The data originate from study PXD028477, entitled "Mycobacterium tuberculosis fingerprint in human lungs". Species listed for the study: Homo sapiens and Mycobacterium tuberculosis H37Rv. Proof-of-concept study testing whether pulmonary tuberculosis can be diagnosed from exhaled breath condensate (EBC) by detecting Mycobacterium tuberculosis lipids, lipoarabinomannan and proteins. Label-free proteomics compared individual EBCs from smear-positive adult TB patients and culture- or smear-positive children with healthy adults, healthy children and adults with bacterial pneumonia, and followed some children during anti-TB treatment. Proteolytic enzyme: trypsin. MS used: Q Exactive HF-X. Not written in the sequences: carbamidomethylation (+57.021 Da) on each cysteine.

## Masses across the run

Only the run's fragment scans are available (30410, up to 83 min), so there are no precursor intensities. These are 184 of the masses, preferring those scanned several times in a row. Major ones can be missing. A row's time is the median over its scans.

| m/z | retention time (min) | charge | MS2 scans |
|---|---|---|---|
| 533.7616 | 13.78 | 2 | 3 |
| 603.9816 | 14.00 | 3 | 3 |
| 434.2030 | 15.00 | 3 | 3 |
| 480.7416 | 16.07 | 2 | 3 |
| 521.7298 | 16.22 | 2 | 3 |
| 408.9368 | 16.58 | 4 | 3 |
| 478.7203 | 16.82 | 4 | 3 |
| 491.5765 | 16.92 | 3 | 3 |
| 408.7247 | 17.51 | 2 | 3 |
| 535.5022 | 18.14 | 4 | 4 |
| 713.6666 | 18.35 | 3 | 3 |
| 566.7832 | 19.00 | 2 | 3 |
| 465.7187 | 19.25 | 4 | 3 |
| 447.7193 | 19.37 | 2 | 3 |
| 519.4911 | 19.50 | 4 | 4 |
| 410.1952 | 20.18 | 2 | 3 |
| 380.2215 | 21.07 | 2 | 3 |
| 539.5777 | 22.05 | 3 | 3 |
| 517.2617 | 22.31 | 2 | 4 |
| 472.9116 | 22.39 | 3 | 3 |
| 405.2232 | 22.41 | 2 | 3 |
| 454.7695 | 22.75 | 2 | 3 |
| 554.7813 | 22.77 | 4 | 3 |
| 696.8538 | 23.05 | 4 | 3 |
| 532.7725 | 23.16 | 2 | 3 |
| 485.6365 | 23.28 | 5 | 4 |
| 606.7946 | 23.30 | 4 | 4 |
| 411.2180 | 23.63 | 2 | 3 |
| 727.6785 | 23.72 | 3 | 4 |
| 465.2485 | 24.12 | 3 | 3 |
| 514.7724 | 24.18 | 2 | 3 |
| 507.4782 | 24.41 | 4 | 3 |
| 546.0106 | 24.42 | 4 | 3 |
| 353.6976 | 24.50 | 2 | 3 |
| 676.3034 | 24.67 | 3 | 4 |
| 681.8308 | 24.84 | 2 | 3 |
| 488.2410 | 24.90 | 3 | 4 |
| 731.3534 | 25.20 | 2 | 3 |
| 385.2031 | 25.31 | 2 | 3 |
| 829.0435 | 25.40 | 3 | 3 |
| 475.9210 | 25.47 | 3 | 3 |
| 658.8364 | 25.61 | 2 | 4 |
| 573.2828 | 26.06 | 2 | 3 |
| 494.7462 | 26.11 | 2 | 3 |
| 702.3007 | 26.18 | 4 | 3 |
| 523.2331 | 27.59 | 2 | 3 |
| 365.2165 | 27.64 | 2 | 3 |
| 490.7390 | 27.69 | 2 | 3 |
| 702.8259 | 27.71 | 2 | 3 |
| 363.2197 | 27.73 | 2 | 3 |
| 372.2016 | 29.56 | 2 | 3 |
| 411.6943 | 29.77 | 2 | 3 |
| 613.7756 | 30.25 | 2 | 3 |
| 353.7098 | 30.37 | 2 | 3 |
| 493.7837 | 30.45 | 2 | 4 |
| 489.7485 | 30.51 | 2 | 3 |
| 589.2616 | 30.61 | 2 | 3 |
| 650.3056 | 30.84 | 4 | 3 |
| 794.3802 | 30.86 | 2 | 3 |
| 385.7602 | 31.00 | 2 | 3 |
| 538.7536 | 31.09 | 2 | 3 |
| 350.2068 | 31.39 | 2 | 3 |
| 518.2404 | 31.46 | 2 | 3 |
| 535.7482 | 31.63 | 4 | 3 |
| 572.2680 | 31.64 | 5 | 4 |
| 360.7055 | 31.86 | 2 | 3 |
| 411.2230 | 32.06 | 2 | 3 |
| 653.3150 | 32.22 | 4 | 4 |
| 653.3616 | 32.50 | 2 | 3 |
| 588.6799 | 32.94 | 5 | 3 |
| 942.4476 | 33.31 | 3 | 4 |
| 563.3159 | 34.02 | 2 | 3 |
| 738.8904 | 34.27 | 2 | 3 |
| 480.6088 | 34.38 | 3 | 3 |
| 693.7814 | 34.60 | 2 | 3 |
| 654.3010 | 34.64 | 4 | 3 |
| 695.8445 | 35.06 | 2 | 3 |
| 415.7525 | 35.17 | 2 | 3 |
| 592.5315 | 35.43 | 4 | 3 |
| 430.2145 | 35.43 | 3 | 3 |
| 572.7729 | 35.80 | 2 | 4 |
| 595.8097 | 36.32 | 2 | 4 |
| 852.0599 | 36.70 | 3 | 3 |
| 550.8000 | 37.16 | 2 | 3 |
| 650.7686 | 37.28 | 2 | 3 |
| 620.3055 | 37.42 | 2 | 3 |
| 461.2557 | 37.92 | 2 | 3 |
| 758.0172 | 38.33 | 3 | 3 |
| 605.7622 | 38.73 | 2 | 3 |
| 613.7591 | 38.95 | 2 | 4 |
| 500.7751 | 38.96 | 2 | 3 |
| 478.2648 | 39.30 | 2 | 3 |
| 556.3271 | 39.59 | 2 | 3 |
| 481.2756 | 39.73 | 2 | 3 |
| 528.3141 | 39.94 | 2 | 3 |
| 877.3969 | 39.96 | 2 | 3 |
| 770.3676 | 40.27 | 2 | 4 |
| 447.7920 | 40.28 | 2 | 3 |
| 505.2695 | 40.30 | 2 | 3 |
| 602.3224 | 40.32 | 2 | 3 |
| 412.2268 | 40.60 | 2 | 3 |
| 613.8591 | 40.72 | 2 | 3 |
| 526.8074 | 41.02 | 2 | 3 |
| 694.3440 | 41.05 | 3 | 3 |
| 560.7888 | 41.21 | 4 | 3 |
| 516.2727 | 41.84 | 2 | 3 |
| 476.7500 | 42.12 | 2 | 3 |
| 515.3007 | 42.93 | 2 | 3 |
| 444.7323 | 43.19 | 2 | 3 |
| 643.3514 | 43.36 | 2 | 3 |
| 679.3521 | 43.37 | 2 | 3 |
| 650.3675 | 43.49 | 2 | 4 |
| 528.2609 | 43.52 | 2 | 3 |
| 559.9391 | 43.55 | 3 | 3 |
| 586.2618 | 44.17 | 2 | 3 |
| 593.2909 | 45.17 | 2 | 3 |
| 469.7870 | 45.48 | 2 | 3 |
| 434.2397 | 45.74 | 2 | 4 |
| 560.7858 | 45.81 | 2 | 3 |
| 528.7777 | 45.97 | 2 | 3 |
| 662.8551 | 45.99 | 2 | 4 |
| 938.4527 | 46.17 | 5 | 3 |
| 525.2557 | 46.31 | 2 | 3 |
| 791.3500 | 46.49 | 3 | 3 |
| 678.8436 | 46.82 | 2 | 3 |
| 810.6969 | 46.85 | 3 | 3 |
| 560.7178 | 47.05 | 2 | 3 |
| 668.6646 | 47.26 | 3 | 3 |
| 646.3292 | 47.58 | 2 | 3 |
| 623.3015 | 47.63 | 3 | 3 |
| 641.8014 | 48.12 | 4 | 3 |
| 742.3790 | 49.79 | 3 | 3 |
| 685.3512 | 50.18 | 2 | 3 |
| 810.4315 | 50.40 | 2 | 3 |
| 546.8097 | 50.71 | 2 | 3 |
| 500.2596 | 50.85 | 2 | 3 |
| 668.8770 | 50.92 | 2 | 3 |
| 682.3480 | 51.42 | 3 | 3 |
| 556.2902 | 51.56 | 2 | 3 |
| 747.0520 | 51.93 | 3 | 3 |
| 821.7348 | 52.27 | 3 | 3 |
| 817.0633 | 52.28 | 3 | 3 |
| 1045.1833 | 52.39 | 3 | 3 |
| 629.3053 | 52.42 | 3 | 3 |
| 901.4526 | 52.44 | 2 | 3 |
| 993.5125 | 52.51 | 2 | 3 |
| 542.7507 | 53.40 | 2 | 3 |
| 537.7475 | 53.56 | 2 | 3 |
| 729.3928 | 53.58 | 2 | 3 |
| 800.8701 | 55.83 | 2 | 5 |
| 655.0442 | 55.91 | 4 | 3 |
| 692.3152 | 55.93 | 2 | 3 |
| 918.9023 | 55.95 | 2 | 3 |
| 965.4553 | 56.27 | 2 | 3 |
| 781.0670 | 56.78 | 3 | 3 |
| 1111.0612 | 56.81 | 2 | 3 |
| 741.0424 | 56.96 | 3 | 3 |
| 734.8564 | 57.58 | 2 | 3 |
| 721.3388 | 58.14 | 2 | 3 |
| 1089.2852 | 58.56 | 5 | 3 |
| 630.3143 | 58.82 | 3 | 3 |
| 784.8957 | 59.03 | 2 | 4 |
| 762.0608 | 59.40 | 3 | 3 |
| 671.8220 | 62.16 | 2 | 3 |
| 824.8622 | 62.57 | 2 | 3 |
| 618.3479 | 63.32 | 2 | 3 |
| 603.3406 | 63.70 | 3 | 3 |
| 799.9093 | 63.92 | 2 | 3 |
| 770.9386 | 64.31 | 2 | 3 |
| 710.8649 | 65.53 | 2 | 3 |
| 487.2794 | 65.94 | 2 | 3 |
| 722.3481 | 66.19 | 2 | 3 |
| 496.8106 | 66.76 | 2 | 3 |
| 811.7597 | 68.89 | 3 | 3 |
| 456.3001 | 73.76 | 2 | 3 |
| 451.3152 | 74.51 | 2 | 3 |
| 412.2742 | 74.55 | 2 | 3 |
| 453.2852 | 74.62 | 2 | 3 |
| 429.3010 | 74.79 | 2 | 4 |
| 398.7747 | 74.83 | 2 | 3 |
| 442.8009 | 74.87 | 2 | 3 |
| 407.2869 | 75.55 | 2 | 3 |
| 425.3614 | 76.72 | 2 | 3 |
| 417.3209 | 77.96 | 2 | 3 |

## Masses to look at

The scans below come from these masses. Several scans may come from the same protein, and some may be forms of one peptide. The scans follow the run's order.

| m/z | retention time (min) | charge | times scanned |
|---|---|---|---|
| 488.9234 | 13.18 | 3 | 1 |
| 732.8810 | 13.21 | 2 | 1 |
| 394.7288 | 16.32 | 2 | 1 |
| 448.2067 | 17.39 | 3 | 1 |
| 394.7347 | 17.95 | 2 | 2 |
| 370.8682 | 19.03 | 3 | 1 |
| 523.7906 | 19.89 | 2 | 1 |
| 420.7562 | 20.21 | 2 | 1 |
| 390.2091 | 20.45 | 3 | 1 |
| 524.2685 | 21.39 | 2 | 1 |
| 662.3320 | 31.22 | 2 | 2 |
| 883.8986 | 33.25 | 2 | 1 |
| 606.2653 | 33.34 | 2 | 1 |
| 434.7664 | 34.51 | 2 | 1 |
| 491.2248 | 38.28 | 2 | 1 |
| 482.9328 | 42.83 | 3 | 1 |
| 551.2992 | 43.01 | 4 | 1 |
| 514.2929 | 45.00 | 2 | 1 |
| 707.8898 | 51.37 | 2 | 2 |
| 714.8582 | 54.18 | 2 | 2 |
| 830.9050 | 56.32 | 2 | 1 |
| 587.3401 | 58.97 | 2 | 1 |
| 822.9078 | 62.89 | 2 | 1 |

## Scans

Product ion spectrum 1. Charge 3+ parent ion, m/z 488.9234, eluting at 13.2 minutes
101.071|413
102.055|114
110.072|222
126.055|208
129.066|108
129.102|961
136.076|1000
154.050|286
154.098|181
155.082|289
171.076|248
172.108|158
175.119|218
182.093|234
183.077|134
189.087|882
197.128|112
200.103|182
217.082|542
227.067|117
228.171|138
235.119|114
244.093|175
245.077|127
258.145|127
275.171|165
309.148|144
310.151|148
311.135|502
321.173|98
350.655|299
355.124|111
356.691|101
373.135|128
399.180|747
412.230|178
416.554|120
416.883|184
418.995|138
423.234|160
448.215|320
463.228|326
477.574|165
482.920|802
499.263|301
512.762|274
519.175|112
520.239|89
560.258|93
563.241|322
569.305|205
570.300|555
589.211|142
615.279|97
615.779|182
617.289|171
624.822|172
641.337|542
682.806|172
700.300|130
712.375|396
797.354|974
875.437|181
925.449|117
Assigned peaks: 175.119 y1, 448.215 y4, 563.241 y5, 700.300 y6, 350.655 y6²⁺, 797.354 y7, 399.180 y7²⁺, 925.449 y8, 463.228 y8²⁺, 512.762 y9²⁺, 569.305 y10²⁺, 200.103 b2, 624.822 y11-NH3²⁺, 182.093 b2-H2O, 183.077 b2-NH3, 310.151 b3-H2O, 311.135 b3-NH3, 423.234 b4-H2O, 101.071 a1, 172.108 a2, 482.920 precursor-H2O³⁺, 228.171 internal-VK, 235.119 internal-PH, 102.055 Imm-E, 110.072 Imm-H
Candidate: QAQIVKPHDSGER
How sure: very strong, 99%
Runners-up: -
From: Probable multifunctional mycocerosic acid synthase membrane-associated Mas (mas, I6Y231)
Probably co-isolated: SEQDEYAAASHQK [z=3] - 217.082 b2, 275.171 y2, 412.230 y3, 499.263 y4, 570.300 y5, 589.211 b5, 641.337 y6, 712.375 y7, 875.437 y8

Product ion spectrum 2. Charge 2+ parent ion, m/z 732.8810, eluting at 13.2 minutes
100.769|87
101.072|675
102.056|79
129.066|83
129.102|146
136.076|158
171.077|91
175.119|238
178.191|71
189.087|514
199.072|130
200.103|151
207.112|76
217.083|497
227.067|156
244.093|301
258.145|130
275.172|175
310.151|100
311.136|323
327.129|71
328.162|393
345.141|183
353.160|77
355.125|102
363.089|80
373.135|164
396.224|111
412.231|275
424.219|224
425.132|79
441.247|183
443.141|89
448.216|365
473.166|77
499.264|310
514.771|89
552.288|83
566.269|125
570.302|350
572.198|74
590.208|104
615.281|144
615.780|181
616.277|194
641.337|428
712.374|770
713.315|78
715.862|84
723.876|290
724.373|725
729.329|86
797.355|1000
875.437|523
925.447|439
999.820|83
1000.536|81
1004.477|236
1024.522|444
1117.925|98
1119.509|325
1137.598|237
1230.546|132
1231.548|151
The same neutral mass as scan 1, at another charge and at about the same time. The peaks in common include that scan's b2, y1, y4, y7 and y8.
Assigned peaks: 175.119 y1, 448.216 y4, 797.355 y7, 925.447 y8, 1024.522 y9, 1137.598 y10, 200.103 b2, 328.162 b3, 441.247 b4, 310.151 b3-H2O, 311.136 b3-NH3, 424.219 b4-NH3, 101.072 a1, 723.876 precursor-H2O²⁺, 724.373 precursor-NH3²⁺, 102.056 Imm-E
Candidate: QAQIVKPHDSGER
How sure: very strong, 99%
Runners-up: -
From: Probable multifunctional mycocerosic acid synthase membrane-associated Mas (mas, I6Y231)
Probably co-isolated: SEQDEYAAASHQK [z=2] - 217.083 b2, 275.172 y2, 345.141 b3, 412.231 y3, 499.264 y4, 570.302 y5, 641.337 y6, 712.374 y7, 875.437 y8, 1004.477 y9, 1119.509 y10

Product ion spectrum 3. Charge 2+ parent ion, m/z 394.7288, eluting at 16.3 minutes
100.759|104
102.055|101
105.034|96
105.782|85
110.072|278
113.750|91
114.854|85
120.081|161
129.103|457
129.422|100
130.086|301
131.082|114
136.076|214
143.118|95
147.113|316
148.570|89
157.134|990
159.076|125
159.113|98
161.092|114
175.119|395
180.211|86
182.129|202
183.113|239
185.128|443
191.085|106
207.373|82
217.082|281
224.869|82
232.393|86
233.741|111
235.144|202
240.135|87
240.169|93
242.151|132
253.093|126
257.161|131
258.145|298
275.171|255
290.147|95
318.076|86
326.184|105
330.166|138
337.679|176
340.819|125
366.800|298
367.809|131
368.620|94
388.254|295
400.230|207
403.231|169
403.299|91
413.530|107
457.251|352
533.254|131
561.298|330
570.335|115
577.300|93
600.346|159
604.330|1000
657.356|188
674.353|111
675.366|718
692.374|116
Assigned peaks: 147.113 y1, 275.171 y2, 388.254 y3, 604.330 y5, 675.366 y6, 185.128 b2, 129.103 y1-H2O, 130.086 y1-NH3, 257.161 y2-H2O, 258.145 y2-NH3, 657.356 y6-H2O, 157.134 a2, 330.166 internal-SEL, 102.055 Imm-E
Candidate: LASELQK
How sure: strong, 85%
Runners-up: -
From: UvrABC system protein A (uvrA, P9WQK7)

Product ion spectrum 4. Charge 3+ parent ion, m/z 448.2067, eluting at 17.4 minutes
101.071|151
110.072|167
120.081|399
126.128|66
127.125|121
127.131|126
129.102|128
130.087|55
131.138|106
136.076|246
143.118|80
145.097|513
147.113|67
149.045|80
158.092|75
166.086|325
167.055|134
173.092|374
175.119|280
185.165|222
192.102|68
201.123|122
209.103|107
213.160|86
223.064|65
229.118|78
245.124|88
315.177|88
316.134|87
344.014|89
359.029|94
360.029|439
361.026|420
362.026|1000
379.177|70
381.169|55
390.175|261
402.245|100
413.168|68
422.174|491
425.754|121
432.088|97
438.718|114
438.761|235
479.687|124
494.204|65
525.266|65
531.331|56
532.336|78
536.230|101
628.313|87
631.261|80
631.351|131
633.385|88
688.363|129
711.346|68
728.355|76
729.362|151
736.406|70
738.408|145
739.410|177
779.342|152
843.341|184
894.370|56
Assigned peaks: 175.119 y1, 379.177 y3, 494.204 y4, 631.261 y5, 316.134 y5²⁺, 843.341 y7, 422.174 y7²⁺, 479.687 y8²⁺, 536.230 y9²⁺, 173.092 b2, 158.092 y1-NH3, 315.177 y3-CH4SO, 779.342 y7-CH4SO, 390.175 y7-CH4SO²⁺, 413.168 y7-H2O²⁺, 894.370 y8-CH4SO, 145.097 a2, 110.072 Imm-H
Candidate: TAVLDPDHDGM[Oxidation]R
How sure: very strong, 99%
Runners-up: -
From: Probable multifunctional mycocerosic acid synthase membrane-associated Mas (mas, I6Y231)

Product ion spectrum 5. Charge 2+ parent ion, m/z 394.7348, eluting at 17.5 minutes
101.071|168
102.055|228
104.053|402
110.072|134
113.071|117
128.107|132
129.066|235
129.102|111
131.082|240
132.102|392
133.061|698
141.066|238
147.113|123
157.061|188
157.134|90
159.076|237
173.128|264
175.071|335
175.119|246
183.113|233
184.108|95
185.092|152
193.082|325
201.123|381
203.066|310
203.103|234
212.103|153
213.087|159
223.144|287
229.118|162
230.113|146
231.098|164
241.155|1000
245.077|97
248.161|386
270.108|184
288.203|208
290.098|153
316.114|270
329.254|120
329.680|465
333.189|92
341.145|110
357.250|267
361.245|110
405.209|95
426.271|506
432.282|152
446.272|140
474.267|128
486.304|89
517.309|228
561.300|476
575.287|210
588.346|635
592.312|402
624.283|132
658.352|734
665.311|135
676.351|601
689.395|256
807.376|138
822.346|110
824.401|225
Assigned peaks: 175.119 y1, 333.189 y3, 446.272 y4, 517.309 y5, 588.346 y6, 689.395 y7, 201.123 b2, 183.113 b2-H2O, 173.128 a2
Candidate: VTAALTGR
How sure: very strong, 99%
Runners-up: -
From: Histidinol dehydrogenase (hisD, P9WNW9)

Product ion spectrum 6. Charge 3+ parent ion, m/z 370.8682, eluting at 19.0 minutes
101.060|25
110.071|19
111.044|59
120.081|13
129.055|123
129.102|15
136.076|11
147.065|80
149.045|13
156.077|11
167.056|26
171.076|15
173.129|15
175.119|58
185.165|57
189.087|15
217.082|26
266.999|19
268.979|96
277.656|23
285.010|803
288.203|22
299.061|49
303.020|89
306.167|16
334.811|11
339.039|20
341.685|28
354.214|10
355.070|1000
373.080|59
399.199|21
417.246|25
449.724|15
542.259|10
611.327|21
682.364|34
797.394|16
Assigned peaks: 175.119 y1, 288.203 y2, 417.246 y3, 277.656 y4²⁺, 611.327 y5, 306.167 y5²⁺, 682.364 y6, 341.685 y6²⁺, 797.394 y7, 399.199 y7²⁺, 449.724 y8²⁺, 185.165 a2, 110.071 Imm-H
Candidate: LVTDAGHELR
How sure: strong, 90%
Runners-up: -
From: Signal transduction histidine-protein kinase/phosphatase MprB (mprB, P9WGL1)

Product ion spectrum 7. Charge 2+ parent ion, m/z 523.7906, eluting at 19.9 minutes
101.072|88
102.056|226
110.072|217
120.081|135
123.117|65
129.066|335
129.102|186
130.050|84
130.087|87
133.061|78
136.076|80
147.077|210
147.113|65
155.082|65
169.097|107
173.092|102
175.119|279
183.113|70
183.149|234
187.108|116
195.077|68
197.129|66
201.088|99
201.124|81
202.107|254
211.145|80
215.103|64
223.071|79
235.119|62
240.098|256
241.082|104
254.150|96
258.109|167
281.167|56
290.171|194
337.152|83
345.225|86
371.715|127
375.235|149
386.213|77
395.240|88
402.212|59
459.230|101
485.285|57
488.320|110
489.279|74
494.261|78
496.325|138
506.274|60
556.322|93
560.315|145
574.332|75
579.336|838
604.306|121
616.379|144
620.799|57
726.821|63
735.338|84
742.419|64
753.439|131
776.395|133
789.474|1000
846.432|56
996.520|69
Assigned peaks: 175.119 y1, 345.225 y3, 579.336 y5, 290.171 y5²⁺, 789.474 y7, 395.240 y7²⁺, 258.109 b2, 240.098 b2-H2O, 241.082 b2-NH3, 337.152 b3-H2O, 102.056 a1, 101.072 Imm-Q, 110.072 Imm-H
Candidate: EQPLPHGLR
How sure: strong, 95%
Runners-up: -
From: Probable multifunctional mycocerosic acid synthase membrane-associated Mas (mas, I6Y231)

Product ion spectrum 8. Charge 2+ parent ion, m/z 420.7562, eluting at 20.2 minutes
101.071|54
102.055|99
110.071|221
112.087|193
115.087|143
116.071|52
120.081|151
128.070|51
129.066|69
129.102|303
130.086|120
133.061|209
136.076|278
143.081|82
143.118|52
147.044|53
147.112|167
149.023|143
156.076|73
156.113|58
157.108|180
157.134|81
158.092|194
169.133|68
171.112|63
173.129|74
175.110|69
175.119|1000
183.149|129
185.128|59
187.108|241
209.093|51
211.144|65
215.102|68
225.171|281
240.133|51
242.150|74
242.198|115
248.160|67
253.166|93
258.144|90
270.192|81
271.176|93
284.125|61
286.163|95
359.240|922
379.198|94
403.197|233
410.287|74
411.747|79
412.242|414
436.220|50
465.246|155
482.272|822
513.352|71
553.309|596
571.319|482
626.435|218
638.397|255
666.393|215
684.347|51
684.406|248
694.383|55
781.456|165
Assigned peaks: 175.119 y1, 359.240 y3, 571.319 y5, 286.163 y5²⁺, 684.406 y6, 270.192 b2, 482.272 b4, 553.309 b5, 666.393 b6, 157.108 y1-H2O, 158.092 y1-NH3, 271.176 y2-NH3, 253.166 b2-NH3, 465.246 b4-NH3, 242.198 a2, 638.397 a6, 411.747 precursor-H2O²⁺, 412.242 precursor-NH3²⁺, 157.134 internal-AL-CO, 183.149 internal-LP-CO, 185.128 internal-AL, 211.144 internal-LP, 284.125 internal-PDA, 112.087 Imm-R-NH3
Candidate: RLPDALR
How sure: very strong, 99%
Runners-up: -
From: Probable multifunctional mycocerosic acid synthase membrane-associated Mas (mas, I6Y231)

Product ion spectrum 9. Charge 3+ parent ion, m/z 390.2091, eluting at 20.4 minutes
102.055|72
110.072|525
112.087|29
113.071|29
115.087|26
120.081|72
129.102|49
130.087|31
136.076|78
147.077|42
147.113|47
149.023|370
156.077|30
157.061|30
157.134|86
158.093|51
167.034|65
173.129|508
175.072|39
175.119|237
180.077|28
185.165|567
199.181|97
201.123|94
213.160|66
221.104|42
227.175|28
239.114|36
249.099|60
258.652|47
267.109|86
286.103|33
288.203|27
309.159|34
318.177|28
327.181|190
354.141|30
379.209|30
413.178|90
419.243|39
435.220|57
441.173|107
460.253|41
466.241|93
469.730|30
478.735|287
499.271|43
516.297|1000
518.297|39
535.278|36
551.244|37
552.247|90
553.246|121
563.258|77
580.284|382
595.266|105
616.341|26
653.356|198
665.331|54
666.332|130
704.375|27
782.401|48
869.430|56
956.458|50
Assigned peaks: 175.119 y1, 288.203 y2, 419.243 y3, 516.297 y4, 258.652 y4²⁺, 653.356 y5, 327.181 y5²⁺, 782.401 y6, 869.430 y7, 435.220 y7²⁺, 956.458 y8, 478.735 y8²⁺, 535.278 y9²⁺, 213.160 b2, 158.093 y1-NH3, 499.271 y4-NH3, 469.730 y8-H2O²⁺, 185.165 a2, 147.077 internal-SS-CO, 157.061 internal-SS-H2O, 173.129 internal-IS-CO, 175.072 internal-SS, 201.123 internal-IS, 239.114 internal-EH-CO, 249.099 internal-EH-H2O, 267.109 internal-EH, 354.141 internal-SEH, 441.173 internal-SSEH, 102.055 Imm-E, 110.072 Imm-H, 112.087 Imm-R-NH3
Candidate: VISSEHPMLR
How sure: very strong, 99%
Runners-up: -
From: Probable multifunctional mycocerosic acid synthase membrane-associated Mas (mas, I6Y231)

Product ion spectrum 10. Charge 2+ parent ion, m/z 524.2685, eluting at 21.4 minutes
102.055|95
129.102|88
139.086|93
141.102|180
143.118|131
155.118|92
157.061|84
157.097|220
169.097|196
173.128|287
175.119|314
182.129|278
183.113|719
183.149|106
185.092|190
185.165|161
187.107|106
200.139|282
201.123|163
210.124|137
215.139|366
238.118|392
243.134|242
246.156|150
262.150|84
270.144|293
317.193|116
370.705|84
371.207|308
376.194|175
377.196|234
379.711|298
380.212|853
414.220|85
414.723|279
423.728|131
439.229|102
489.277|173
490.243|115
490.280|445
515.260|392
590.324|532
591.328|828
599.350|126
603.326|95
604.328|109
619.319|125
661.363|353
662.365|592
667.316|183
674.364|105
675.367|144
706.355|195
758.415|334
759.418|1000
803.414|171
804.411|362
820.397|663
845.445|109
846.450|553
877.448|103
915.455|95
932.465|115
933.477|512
Assigned peaks: 175.119 y1, 246.156 y2, 377.196 y3, 490.280 y4, 619.319 y5, 706.355 y6, 820.397 y7, 210.124 b2-H2O, 200.139 a2, 515.260 precursor-H2O²⁺, 102.055 Imm-E
Candidate: QVNSELMAR
How sure: very strong, 99%
Runners-up: -
From: Probable multifunctional mycocerosic acid synthase membrane-associated Mas (mas, I6Y231)
Probably co-isolated: LSSPATLNSR [z=2] - 201.123 b2, 262.150 y2, 376.194 y3, 489.277 y4, 590.324 y5, 661.363 y6, 758.415 y7, 845.445 y8

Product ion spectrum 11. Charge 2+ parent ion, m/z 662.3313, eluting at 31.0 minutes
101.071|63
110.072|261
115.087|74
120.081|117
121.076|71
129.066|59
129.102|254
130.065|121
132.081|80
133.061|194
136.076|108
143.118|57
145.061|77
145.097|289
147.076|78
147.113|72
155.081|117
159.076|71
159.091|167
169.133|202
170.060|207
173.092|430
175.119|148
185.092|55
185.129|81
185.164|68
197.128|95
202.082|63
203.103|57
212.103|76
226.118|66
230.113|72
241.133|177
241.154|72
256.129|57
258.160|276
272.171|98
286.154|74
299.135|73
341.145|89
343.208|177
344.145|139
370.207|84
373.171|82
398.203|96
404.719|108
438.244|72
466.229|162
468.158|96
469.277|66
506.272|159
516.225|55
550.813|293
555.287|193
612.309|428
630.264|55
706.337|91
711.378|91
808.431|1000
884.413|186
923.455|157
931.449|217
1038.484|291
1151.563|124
Assigned peaks: 175.119 y1, 272.171 y2, 343.208 y3, 555.287 y5, 612.309 y6, 711.378 y7, 808.431 y8, 404.719 y8²⁺, 923.455 y9, 1038.484 y10, 1151.563 y11, 173.092 b2, 516.225 b5, 155.081 b2-H2O, 145.097 a2, 341.145 internal-GPDA, 344.145 internal-LDD, 466.229 internal-PVGPD
Candidate: TALDDPVGPDAPR
How sure: very strong, 99%
Runners-up: -
From: Bifunctional protein PyrR (pyrR, P9WHK3)

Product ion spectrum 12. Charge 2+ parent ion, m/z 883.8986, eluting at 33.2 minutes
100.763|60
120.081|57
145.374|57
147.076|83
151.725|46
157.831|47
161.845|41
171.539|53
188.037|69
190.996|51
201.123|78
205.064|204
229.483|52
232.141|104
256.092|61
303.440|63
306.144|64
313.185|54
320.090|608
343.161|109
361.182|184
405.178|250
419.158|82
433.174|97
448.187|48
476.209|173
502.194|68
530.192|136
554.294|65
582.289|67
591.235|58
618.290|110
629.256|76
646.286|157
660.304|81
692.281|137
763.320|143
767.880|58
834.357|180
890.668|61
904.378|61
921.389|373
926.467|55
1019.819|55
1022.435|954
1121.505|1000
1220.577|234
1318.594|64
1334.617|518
Assigned peaks: 232.141 y2, 361.182 y3, 476.209 y4, 591.235 y5, 692.281 y6, 763.320 y7, 834.357 y8, 921.389 y9, 1022.435 y10, 1121.505 y11, 1220.577 y12, 1334.617 y13, 205.064 b2, 320.090 b3, 433.174 b4, 646.286 b6, 256.092 b3-CH4SO, 530.192 b5-NH3, 582.289 b6-CH4SO, 629.256 b6-NH3, 405.178 a4, 618.290 a6, 201.123 internal-VT, 313.185 internal-NVV, 343.161 internal-DIN
Candidate: GM[Oxidation]DINVVTSAATDDEGR
How sure: very strong, 99%
Runners-up: -
From: Large ribosomal subunit protein uL5 (rplE, P9WH83)

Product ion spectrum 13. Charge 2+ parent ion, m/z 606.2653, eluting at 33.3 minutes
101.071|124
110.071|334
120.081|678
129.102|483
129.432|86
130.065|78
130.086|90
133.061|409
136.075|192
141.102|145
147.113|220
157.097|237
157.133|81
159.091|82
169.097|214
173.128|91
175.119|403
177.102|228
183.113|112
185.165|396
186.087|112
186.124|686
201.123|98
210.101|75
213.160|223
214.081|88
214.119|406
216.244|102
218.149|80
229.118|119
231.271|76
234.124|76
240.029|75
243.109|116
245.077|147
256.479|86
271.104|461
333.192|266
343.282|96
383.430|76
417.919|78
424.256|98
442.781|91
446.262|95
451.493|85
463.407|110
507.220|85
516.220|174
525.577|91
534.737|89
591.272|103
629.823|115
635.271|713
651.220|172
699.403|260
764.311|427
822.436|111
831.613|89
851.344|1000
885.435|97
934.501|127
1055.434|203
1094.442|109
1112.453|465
Assigned peaks: 175.119 y1, 635.271 y5, 764.311 y6, 1055.434 y9, 1112.453 y10, 157.097 b2, 214.119 b3, 851.344 b9, 1094.442 y10-H2O, 129.102 a2, 186.124 a3, 120.081 Imm-F, 159.091 Imm-W
Candidate: VGGFSEGGCWR
How sure: very strong, 99%
Runners-up: -
From: Probable multifunctional mycocerosic acid synthase membrane-associated Mas (mas, I6Y231)

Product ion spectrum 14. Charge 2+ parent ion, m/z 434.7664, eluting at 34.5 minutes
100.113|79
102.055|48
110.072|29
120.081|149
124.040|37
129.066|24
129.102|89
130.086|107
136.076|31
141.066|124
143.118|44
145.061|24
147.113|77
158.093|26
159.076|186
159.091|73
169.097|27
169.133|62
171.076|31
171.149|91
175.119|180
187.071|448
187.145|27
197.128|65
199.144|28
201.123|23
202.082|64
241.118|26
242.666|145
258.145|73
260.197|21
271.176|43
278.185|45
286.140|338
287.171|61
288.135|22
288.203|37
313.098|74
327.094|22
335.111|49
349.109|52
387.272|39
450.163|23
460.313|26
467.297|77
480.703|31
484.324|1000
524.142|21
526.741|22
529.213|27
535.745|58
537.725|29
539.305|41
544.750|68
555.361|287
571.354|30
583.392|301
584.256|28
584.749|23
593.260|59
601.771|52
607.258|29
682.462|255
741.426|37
Assigned peaks: 175.119 y1, 288.203 y2, 387.272 y3, 484.324 y4, 242.666 y4²⁺, 583.392 y5, 682.462 y6, 187.071 b2, 286.140 b3, 158.093 y1-NH3, 271.176 y2-NH3, 467.297 y4-NH3, 159.076 a2, 258.145 a3, 169.133 internal-VP-CO, 171.149 internal-VV-CO, 197.128 internal-VP, 199.144 internal-VV, 102.055 Imm-E
Candidate: GEVVPVLR
How sure: very strong, 99%
Runners-up: -
From: NADH-quinone oxidoreductase subunit F (nuoF, P9WIV7)

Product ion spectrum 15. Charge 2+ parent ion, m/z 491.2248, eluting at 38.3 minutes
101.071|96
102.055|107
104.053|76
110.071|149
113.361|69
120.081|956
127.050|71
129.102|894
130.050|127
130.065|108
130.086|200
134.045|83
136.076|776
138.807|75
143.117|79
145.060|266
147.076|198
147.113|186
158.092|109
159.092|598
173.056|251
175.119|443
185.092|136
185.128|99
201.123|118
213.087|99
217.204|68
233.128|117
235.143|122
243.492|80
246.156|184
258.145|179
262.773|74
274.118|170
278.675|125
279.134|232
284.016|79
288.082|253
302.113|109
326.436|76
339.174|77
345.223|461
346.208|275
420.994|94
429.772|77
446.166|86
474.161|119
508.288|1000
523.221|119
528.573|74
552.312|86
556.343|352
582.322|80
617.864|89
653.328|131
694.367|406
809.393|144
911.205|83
Assigned peaks: 175.119 y1, 246.156 y2, 345.223 y3, 508.288 y4, 694.367 y5, 809.393 y6, 173.056 b2, 288.082 b3, 474.161 b4, 158.092 y1-NH3, 339.174 y5-NH3²⁺, 145.060 a2, 446.166 a4, 274.118 internal-DW-CO, 302.113 internal-DW, 136.076 Imm-Y, 159.092 Imm-W
Candidate: N[Deamidated]GDWYVAR
How sure: very strong, 98%
Runners-up: -
From: Probable multifunctional mycocerosic acid synthase membrane-associated Mas (mas, I6Y231)

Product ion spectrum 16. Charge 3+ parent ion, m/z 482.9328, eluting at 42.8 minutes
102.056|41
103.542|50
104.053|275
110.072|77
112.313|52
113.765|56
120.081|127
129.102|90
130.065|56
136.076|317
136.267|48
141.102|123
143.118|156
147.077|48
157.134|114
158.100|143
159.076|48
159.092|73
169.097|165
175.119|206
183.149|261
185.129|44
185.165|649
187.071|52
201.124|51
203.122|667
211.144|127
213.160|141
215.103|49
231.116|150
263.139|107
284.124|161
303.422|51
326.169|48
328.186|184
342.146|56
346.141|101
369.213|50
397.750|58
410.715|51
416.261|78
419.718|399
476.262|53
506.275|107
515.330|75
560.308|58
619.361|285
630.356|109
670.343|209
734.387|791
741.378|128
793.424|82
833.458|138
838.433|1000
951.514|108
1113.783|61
Assigned peaks: 175.119 y1, 670.343 y5, 741.378 y6, 838.433 y7, 419.718 y7²⁺, 951.514 y8, 476.262 y8²⁺, 560.308 y10²⁺, 213.160 b2, 328.186 b3, 410.715 y7-H2O²⁺, 185.165 a2, 284.124 internal-DAP, 110.072 Imm-H, 159.092 Imm-W
Candidate: LVDAPLPAWTHAR
How sure: very strong, 99%
Runners-up: -
From: Probable multifunctional mycocerosic acid synthase membrane-associated Mas (mas, I6Y231)
Probably co-isolated: MVDLMISR [z=2] - 231.116 b2, 346.141 b3, 506.275 y4, 619.361 y5, 734.387 y6, 833.458 y7

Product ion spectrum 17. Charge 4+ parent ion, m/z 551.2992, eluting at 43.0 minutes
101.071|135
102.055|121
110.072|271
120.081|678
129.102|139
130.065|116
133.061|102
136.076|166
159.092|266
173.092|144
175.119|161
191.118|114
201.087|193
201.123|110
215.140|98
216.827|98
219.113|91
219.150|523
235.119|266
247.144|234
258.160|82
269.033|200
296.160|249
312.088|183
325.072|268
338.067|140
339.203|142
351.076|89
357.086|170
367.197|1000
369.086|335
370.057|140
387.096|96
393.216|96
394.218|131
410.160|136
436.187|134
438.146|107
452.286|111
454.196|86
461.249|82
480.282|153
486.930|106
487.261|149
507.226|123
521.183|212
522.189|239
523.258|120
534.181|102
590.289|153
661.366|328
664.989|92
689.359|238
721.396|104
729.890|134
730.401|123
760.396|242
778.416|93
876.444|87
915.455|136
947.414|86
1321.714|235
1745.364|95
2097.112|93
Assigned peaks: 175.119 y1, 461.249 y4, 590.289 y5, 689.359 y6, 760.396 y7, 1321.714 y12, 661.366 y12²⁺, 729.890 y13²⁺, 486.930 y13³⁺, 778.416 y14²⁺, 247.144 b2, 219.150 a2, 101.071 Imm-Q, 102.055 Imm-E, 110.072 Imm-H, 120.081 Imm-F, 487.261 y13³⁺ iso1
Candidate: VFAELSPHPLLTHAVEQTGR
How sure: strong, 90%
Runners-up: -
From: Probable multifunctional mycocerosic acid synthase membrane-associated Mas (mas, I6Y231)

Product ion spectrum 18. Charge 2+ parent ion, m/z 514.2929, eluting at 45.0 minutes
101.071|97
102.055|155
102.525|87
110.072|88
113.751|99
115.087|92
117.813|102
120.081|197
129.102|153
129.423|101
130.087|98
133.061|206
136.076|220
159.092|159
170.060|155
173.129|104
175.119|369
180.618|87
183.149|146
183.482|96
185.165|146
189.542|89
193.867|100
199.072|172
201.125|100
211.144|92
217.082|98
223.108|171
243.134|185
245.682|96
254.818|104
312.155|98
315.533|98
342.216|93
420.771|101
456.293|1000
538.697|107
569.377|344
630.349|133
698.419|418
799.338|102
Assigned peaks: 175.119 y1, 456.293 y4, 569.377 y5, 698.419 y6, 217.082 b2, 342.216 y3-NH3, 199.072 b2-H2O, 312.155 b3-H2O, 102.055 a1, 173.129 internal-SI-CO, 183.149 internal-IP-CO, 201.125 internal-SI, 211.144 internal-IP, 243.134 internal-IE
Candidate: ESIEIPAIR
How sure: very strong, 99%
Runners-up: -
From: UvrABC system protein A (uvrA, P9WQK7)

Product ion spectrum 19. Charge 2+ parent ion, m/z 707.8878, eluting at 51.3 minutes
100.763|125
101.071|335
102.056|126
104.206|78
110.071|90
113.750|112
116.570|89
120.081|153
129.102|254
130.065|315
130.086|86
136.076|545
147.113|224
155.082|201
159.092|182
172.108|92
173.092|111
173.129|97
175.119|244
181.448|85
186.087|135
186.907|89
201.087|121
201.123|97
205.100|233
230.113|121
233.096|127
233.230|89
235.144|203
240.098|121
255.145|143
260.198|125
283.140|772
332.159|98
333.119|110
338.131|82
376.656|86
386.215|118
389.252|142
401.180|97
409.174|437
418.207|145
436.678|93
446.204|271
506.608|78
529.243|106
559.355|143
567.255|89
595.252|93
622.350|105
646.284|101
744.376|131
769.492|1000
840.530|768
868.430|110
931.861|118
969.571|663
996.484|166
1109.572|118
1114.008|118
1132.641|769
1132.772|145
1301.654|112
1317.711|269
Assigned peaks: 175.119 y1, 389.252 y3, 559.355 y5, 769.492 y7, 840.530 y8, 969.571 y9, 1132.641 y10, 1317.711 y12, 155.082 b2, 283.140 b3, 446.204 b4, 646.284 b6, 1109.572 b11-H2O, 255.145 a3, 418.207 a4, 173.092 internal-EA-CO, 186.087 internal-GQ, 201.087 internal-EA, 101.071 Imm-Q, 102.056 Imm-E, 136.076 Imm-Y
Candidate: PGQYEAPLGITLR
How sure: very strong, 99%
Runners-up: -
From: NADH-quinone oxidoreductase subunit F (nuoF, P9WIV7)

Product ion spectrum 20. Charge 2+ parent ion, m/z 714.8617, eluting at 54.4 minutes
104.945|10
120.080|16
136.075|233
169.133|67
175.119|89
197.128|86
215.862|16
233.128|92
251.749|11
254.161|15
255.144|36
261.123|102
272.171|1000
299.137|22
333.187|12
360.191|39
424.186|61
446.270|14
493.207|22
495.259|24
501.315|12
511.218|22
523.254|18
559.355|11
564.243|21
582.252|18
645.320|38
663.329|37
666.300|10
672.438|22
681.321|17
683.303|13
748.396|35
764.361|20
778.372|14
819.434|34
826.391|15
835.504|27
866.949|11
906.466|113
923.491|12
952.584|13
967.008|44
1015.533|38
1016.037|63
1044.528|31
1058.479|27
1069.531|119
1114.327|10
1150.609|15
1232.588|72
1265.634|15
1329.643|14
Assigned peaks: 175.119 y1, 272.171 y2, 748.396 y6, 819.434 y7, 906.466 y8, 1069.531 y9, 1232.588 y10, 1329.643 y11, 197.128 b2, 360.191 b3, 523.254 b4, 681.321 b6, 254.161 y2-H2O, 255.144 y2-NH3, 764.361 b7-H2O, 169.133 a2, 495.259 a4, 233.128 internal-PY-CO, 261.123 internal-PY, 424.186 internal-PYY, 511.218 internal-PYYS, 582.252 internal-PYYSA, 683.303 internal-PYYSAT, 120.080 Imm-F, 136.075 Imm-Y
Candidate: VPYYSATLFDPR
How sure: very strong, 99%
Runners-up: -
From: Probable multifunctional mycocerosic acid synthase membrane-associated Mas (mas, I6Y231)

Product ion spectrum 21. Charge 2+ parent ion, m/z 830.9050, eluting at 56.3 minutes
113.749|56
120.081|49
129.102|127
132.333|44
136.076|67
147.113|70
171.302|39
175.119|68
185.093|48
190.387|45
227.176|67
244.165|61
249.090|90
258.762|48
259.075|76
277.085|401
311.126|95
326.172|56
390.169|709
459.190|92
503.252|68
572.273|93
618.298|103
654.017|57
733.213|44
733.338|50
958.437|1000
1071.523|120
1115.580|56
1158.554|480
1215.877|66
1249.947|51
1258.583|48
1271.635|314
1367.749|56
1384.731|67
Assigned peaks: 175.119 y1, 618.298 y5, 958.437 y8, 1071.523 y9, 1158.554 y10, 1271.635 y11, 1384.731 y12, 277.085 b2, 390.169 b3, 503.252 b4, 259.075 b2-H2O, 326.172 b3-CH4SO, 572.273 b5-H2O, 249.090 a2, 227.176 internal-LL
Candidate: M[Oxidation]ELLSLPQDEWAGR
How sure: very strong, 99%
Runners-up: -
From: Probable multifunctional mycocerosic acid synthase membrane-associated Mas (mas, I6Y231)

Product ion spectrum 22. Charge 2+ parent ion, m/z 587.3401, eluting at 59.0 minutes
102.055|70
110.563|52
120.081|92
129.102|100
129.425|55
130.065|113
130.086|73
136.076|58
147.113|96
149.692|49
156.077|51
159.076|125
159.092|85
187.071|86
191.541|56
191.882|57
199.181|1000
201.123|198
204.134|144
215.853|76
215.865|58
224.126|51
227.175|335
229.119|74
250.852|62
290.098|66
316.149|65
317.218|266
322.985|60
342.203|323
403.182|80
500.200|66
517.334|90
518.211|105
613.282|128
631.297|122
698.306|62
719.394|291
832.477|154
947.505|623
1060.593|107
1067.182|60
Assigned peaks: 147.113 y1, 204.134 y2, 317.218 y3, 517.334 y5, 719.394 y7, 832.477 y8, 947.505 y9, 1060.593 y10, 227.175 b2, 342.203 b3, 129.102 y1-H2O, 130.086 y1-NH3, 199.181 a2, 201.123 internal-IS, 229.119 internal-LD, 290.098 internal-SDS, 316.149 internal-DIS, 403.182 internal-ISDS
Candidate: LLDISDSILGK
How sure: very strong, 99%
Runners-up: -
From: NADH-quinone oxidoreductase subunit F (nuoF, P9WIV7)

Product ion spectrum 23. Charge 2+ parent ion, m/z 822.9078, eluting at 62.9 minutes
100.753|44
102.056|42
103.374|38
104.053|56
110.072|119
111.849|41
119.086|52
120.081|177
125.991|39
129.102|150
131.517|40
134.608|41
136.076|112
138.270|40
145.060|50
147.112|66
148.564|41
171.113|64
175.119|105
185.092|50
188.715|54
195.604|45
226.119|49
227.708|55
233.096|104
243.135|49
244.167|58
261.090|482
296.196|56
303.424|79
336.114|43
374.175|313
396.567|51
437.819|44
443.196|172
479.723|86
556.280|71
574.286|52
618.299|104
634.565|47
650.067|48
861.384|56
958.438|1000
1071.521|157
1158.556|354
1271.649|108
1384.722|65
Compared with scan 21, the neutral mass is about 15.99 Da lighter. The peaks in common include scan 21's y1, y5, y8, y9, y10, y11 and y12. Moved by the same mass: scan 21's b2 to 261.090, b3 to 374.175.
Assigned peaks: 175.119 y1, 618.299 y5, 861.384 y7, 958.438 y8, 479.723 y8²⁺, 1071.521 y9, 1158.556 y10, 1271.649 y11, 1384.722 y12, 261.090 b2, 374.175 b3, 574.286 b5, 556.280 b5-H2O, 233.096 a2, 226.119 internal-PQ, 243.135 internal-EL, 102.056 Imm-E, 104.053 Imm-M
Candidate: MELLSLPQDEWAGR
How sure: very strong, 99%
Runners-up: -
From: Probable multifunctional mycocerosic acid synthase membrane-associated Mas (mas, I6Y231)

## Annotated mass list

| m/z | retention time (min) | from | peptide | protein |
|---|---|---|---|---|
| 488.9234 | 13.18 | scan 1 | QAQIVKPHDSGER | mas |
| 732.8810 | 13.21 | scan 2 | QAQIVKPHDSGER | mas |
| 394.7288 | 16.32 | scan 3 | LASELQK | uvrA |
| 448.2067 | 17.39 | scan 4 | TAVLDPDHDGM[Oxidation]R | mas |
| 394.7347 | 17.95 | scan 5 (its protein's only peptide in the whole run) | VTAALTGR | hisD (rests on one peptide) |
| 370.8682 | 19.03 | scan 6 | LVTDAGHELR | mprB |
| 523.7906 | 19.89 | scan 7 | EQPLPHGLR | mas |
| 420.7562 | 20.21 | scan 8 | RLPDALR | mas |
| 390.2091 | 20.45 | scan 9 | VISSEHPMLR | mas |
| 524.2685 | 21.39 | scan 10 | QVNSELMAR | mas |
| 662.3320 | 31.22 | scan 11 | TALDDPVGPDAPR | pyrR |
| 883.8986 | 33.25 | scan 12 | GM[Oxidation]DINVVTSAATDDEGR | rplE |
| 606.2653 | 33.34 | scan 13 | VGGFSEGGCWR | mas |
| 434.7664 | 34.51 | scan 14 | GEVVPVLR | nuoF |
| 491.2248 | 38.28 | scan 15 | N[Deamidated]GDWYVAR | mas |
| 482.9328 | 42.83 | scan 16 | LVDAPLPAWTHAR | mas |
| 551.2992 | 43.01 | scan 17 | VFAELSPHPLLTHAVEQTGR | mas |
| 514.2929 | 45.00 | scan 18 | ESIEIPAIR | uvrA |
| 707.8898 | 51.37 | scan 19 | PGQYEAPLGITLR | nuoF |
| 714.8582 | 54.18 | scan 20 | VPYYSATLFDPR | mas |
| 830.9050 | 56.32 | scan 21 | M[Oxidation]ELLSLPQDEWAGR | mas |
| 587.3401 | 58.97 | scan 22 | LLDISDSILGK | nuoF |
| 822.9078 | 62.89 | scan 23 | MELLSLPQDEWAGR | mas |

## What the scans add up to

- Scans 1, 2, 4, 7, 8, 9, 10, 13, 15, 16, 17, 20, 21 and 23: 12 peptides of Probable multifunctional mycocerosic acid synthase membrane-associated Mas (mas, I6Y231). These scans cover residues 251-257, 670-678, 752-763, 797-816, 831-839, 863-875, 1324-1336, 1350-1359, 1391-1398, 1411-1422, 1504-1514 and 2017-2030 of its 2111 residues.
- Scans 3 and 18: 2 peptides of UvrABC system protein A (uvrA, P9WQK7). These scans cover residues 610-618 and 853-859 of its 972 residues.
- Scans 14, 19 and 22: 3 peptides of NADH-quinone oxidoreductase subunit F (nuoF, P9WIV7). These scans cover residues 137-144, 262-274 and 386-396 of its 445 residues.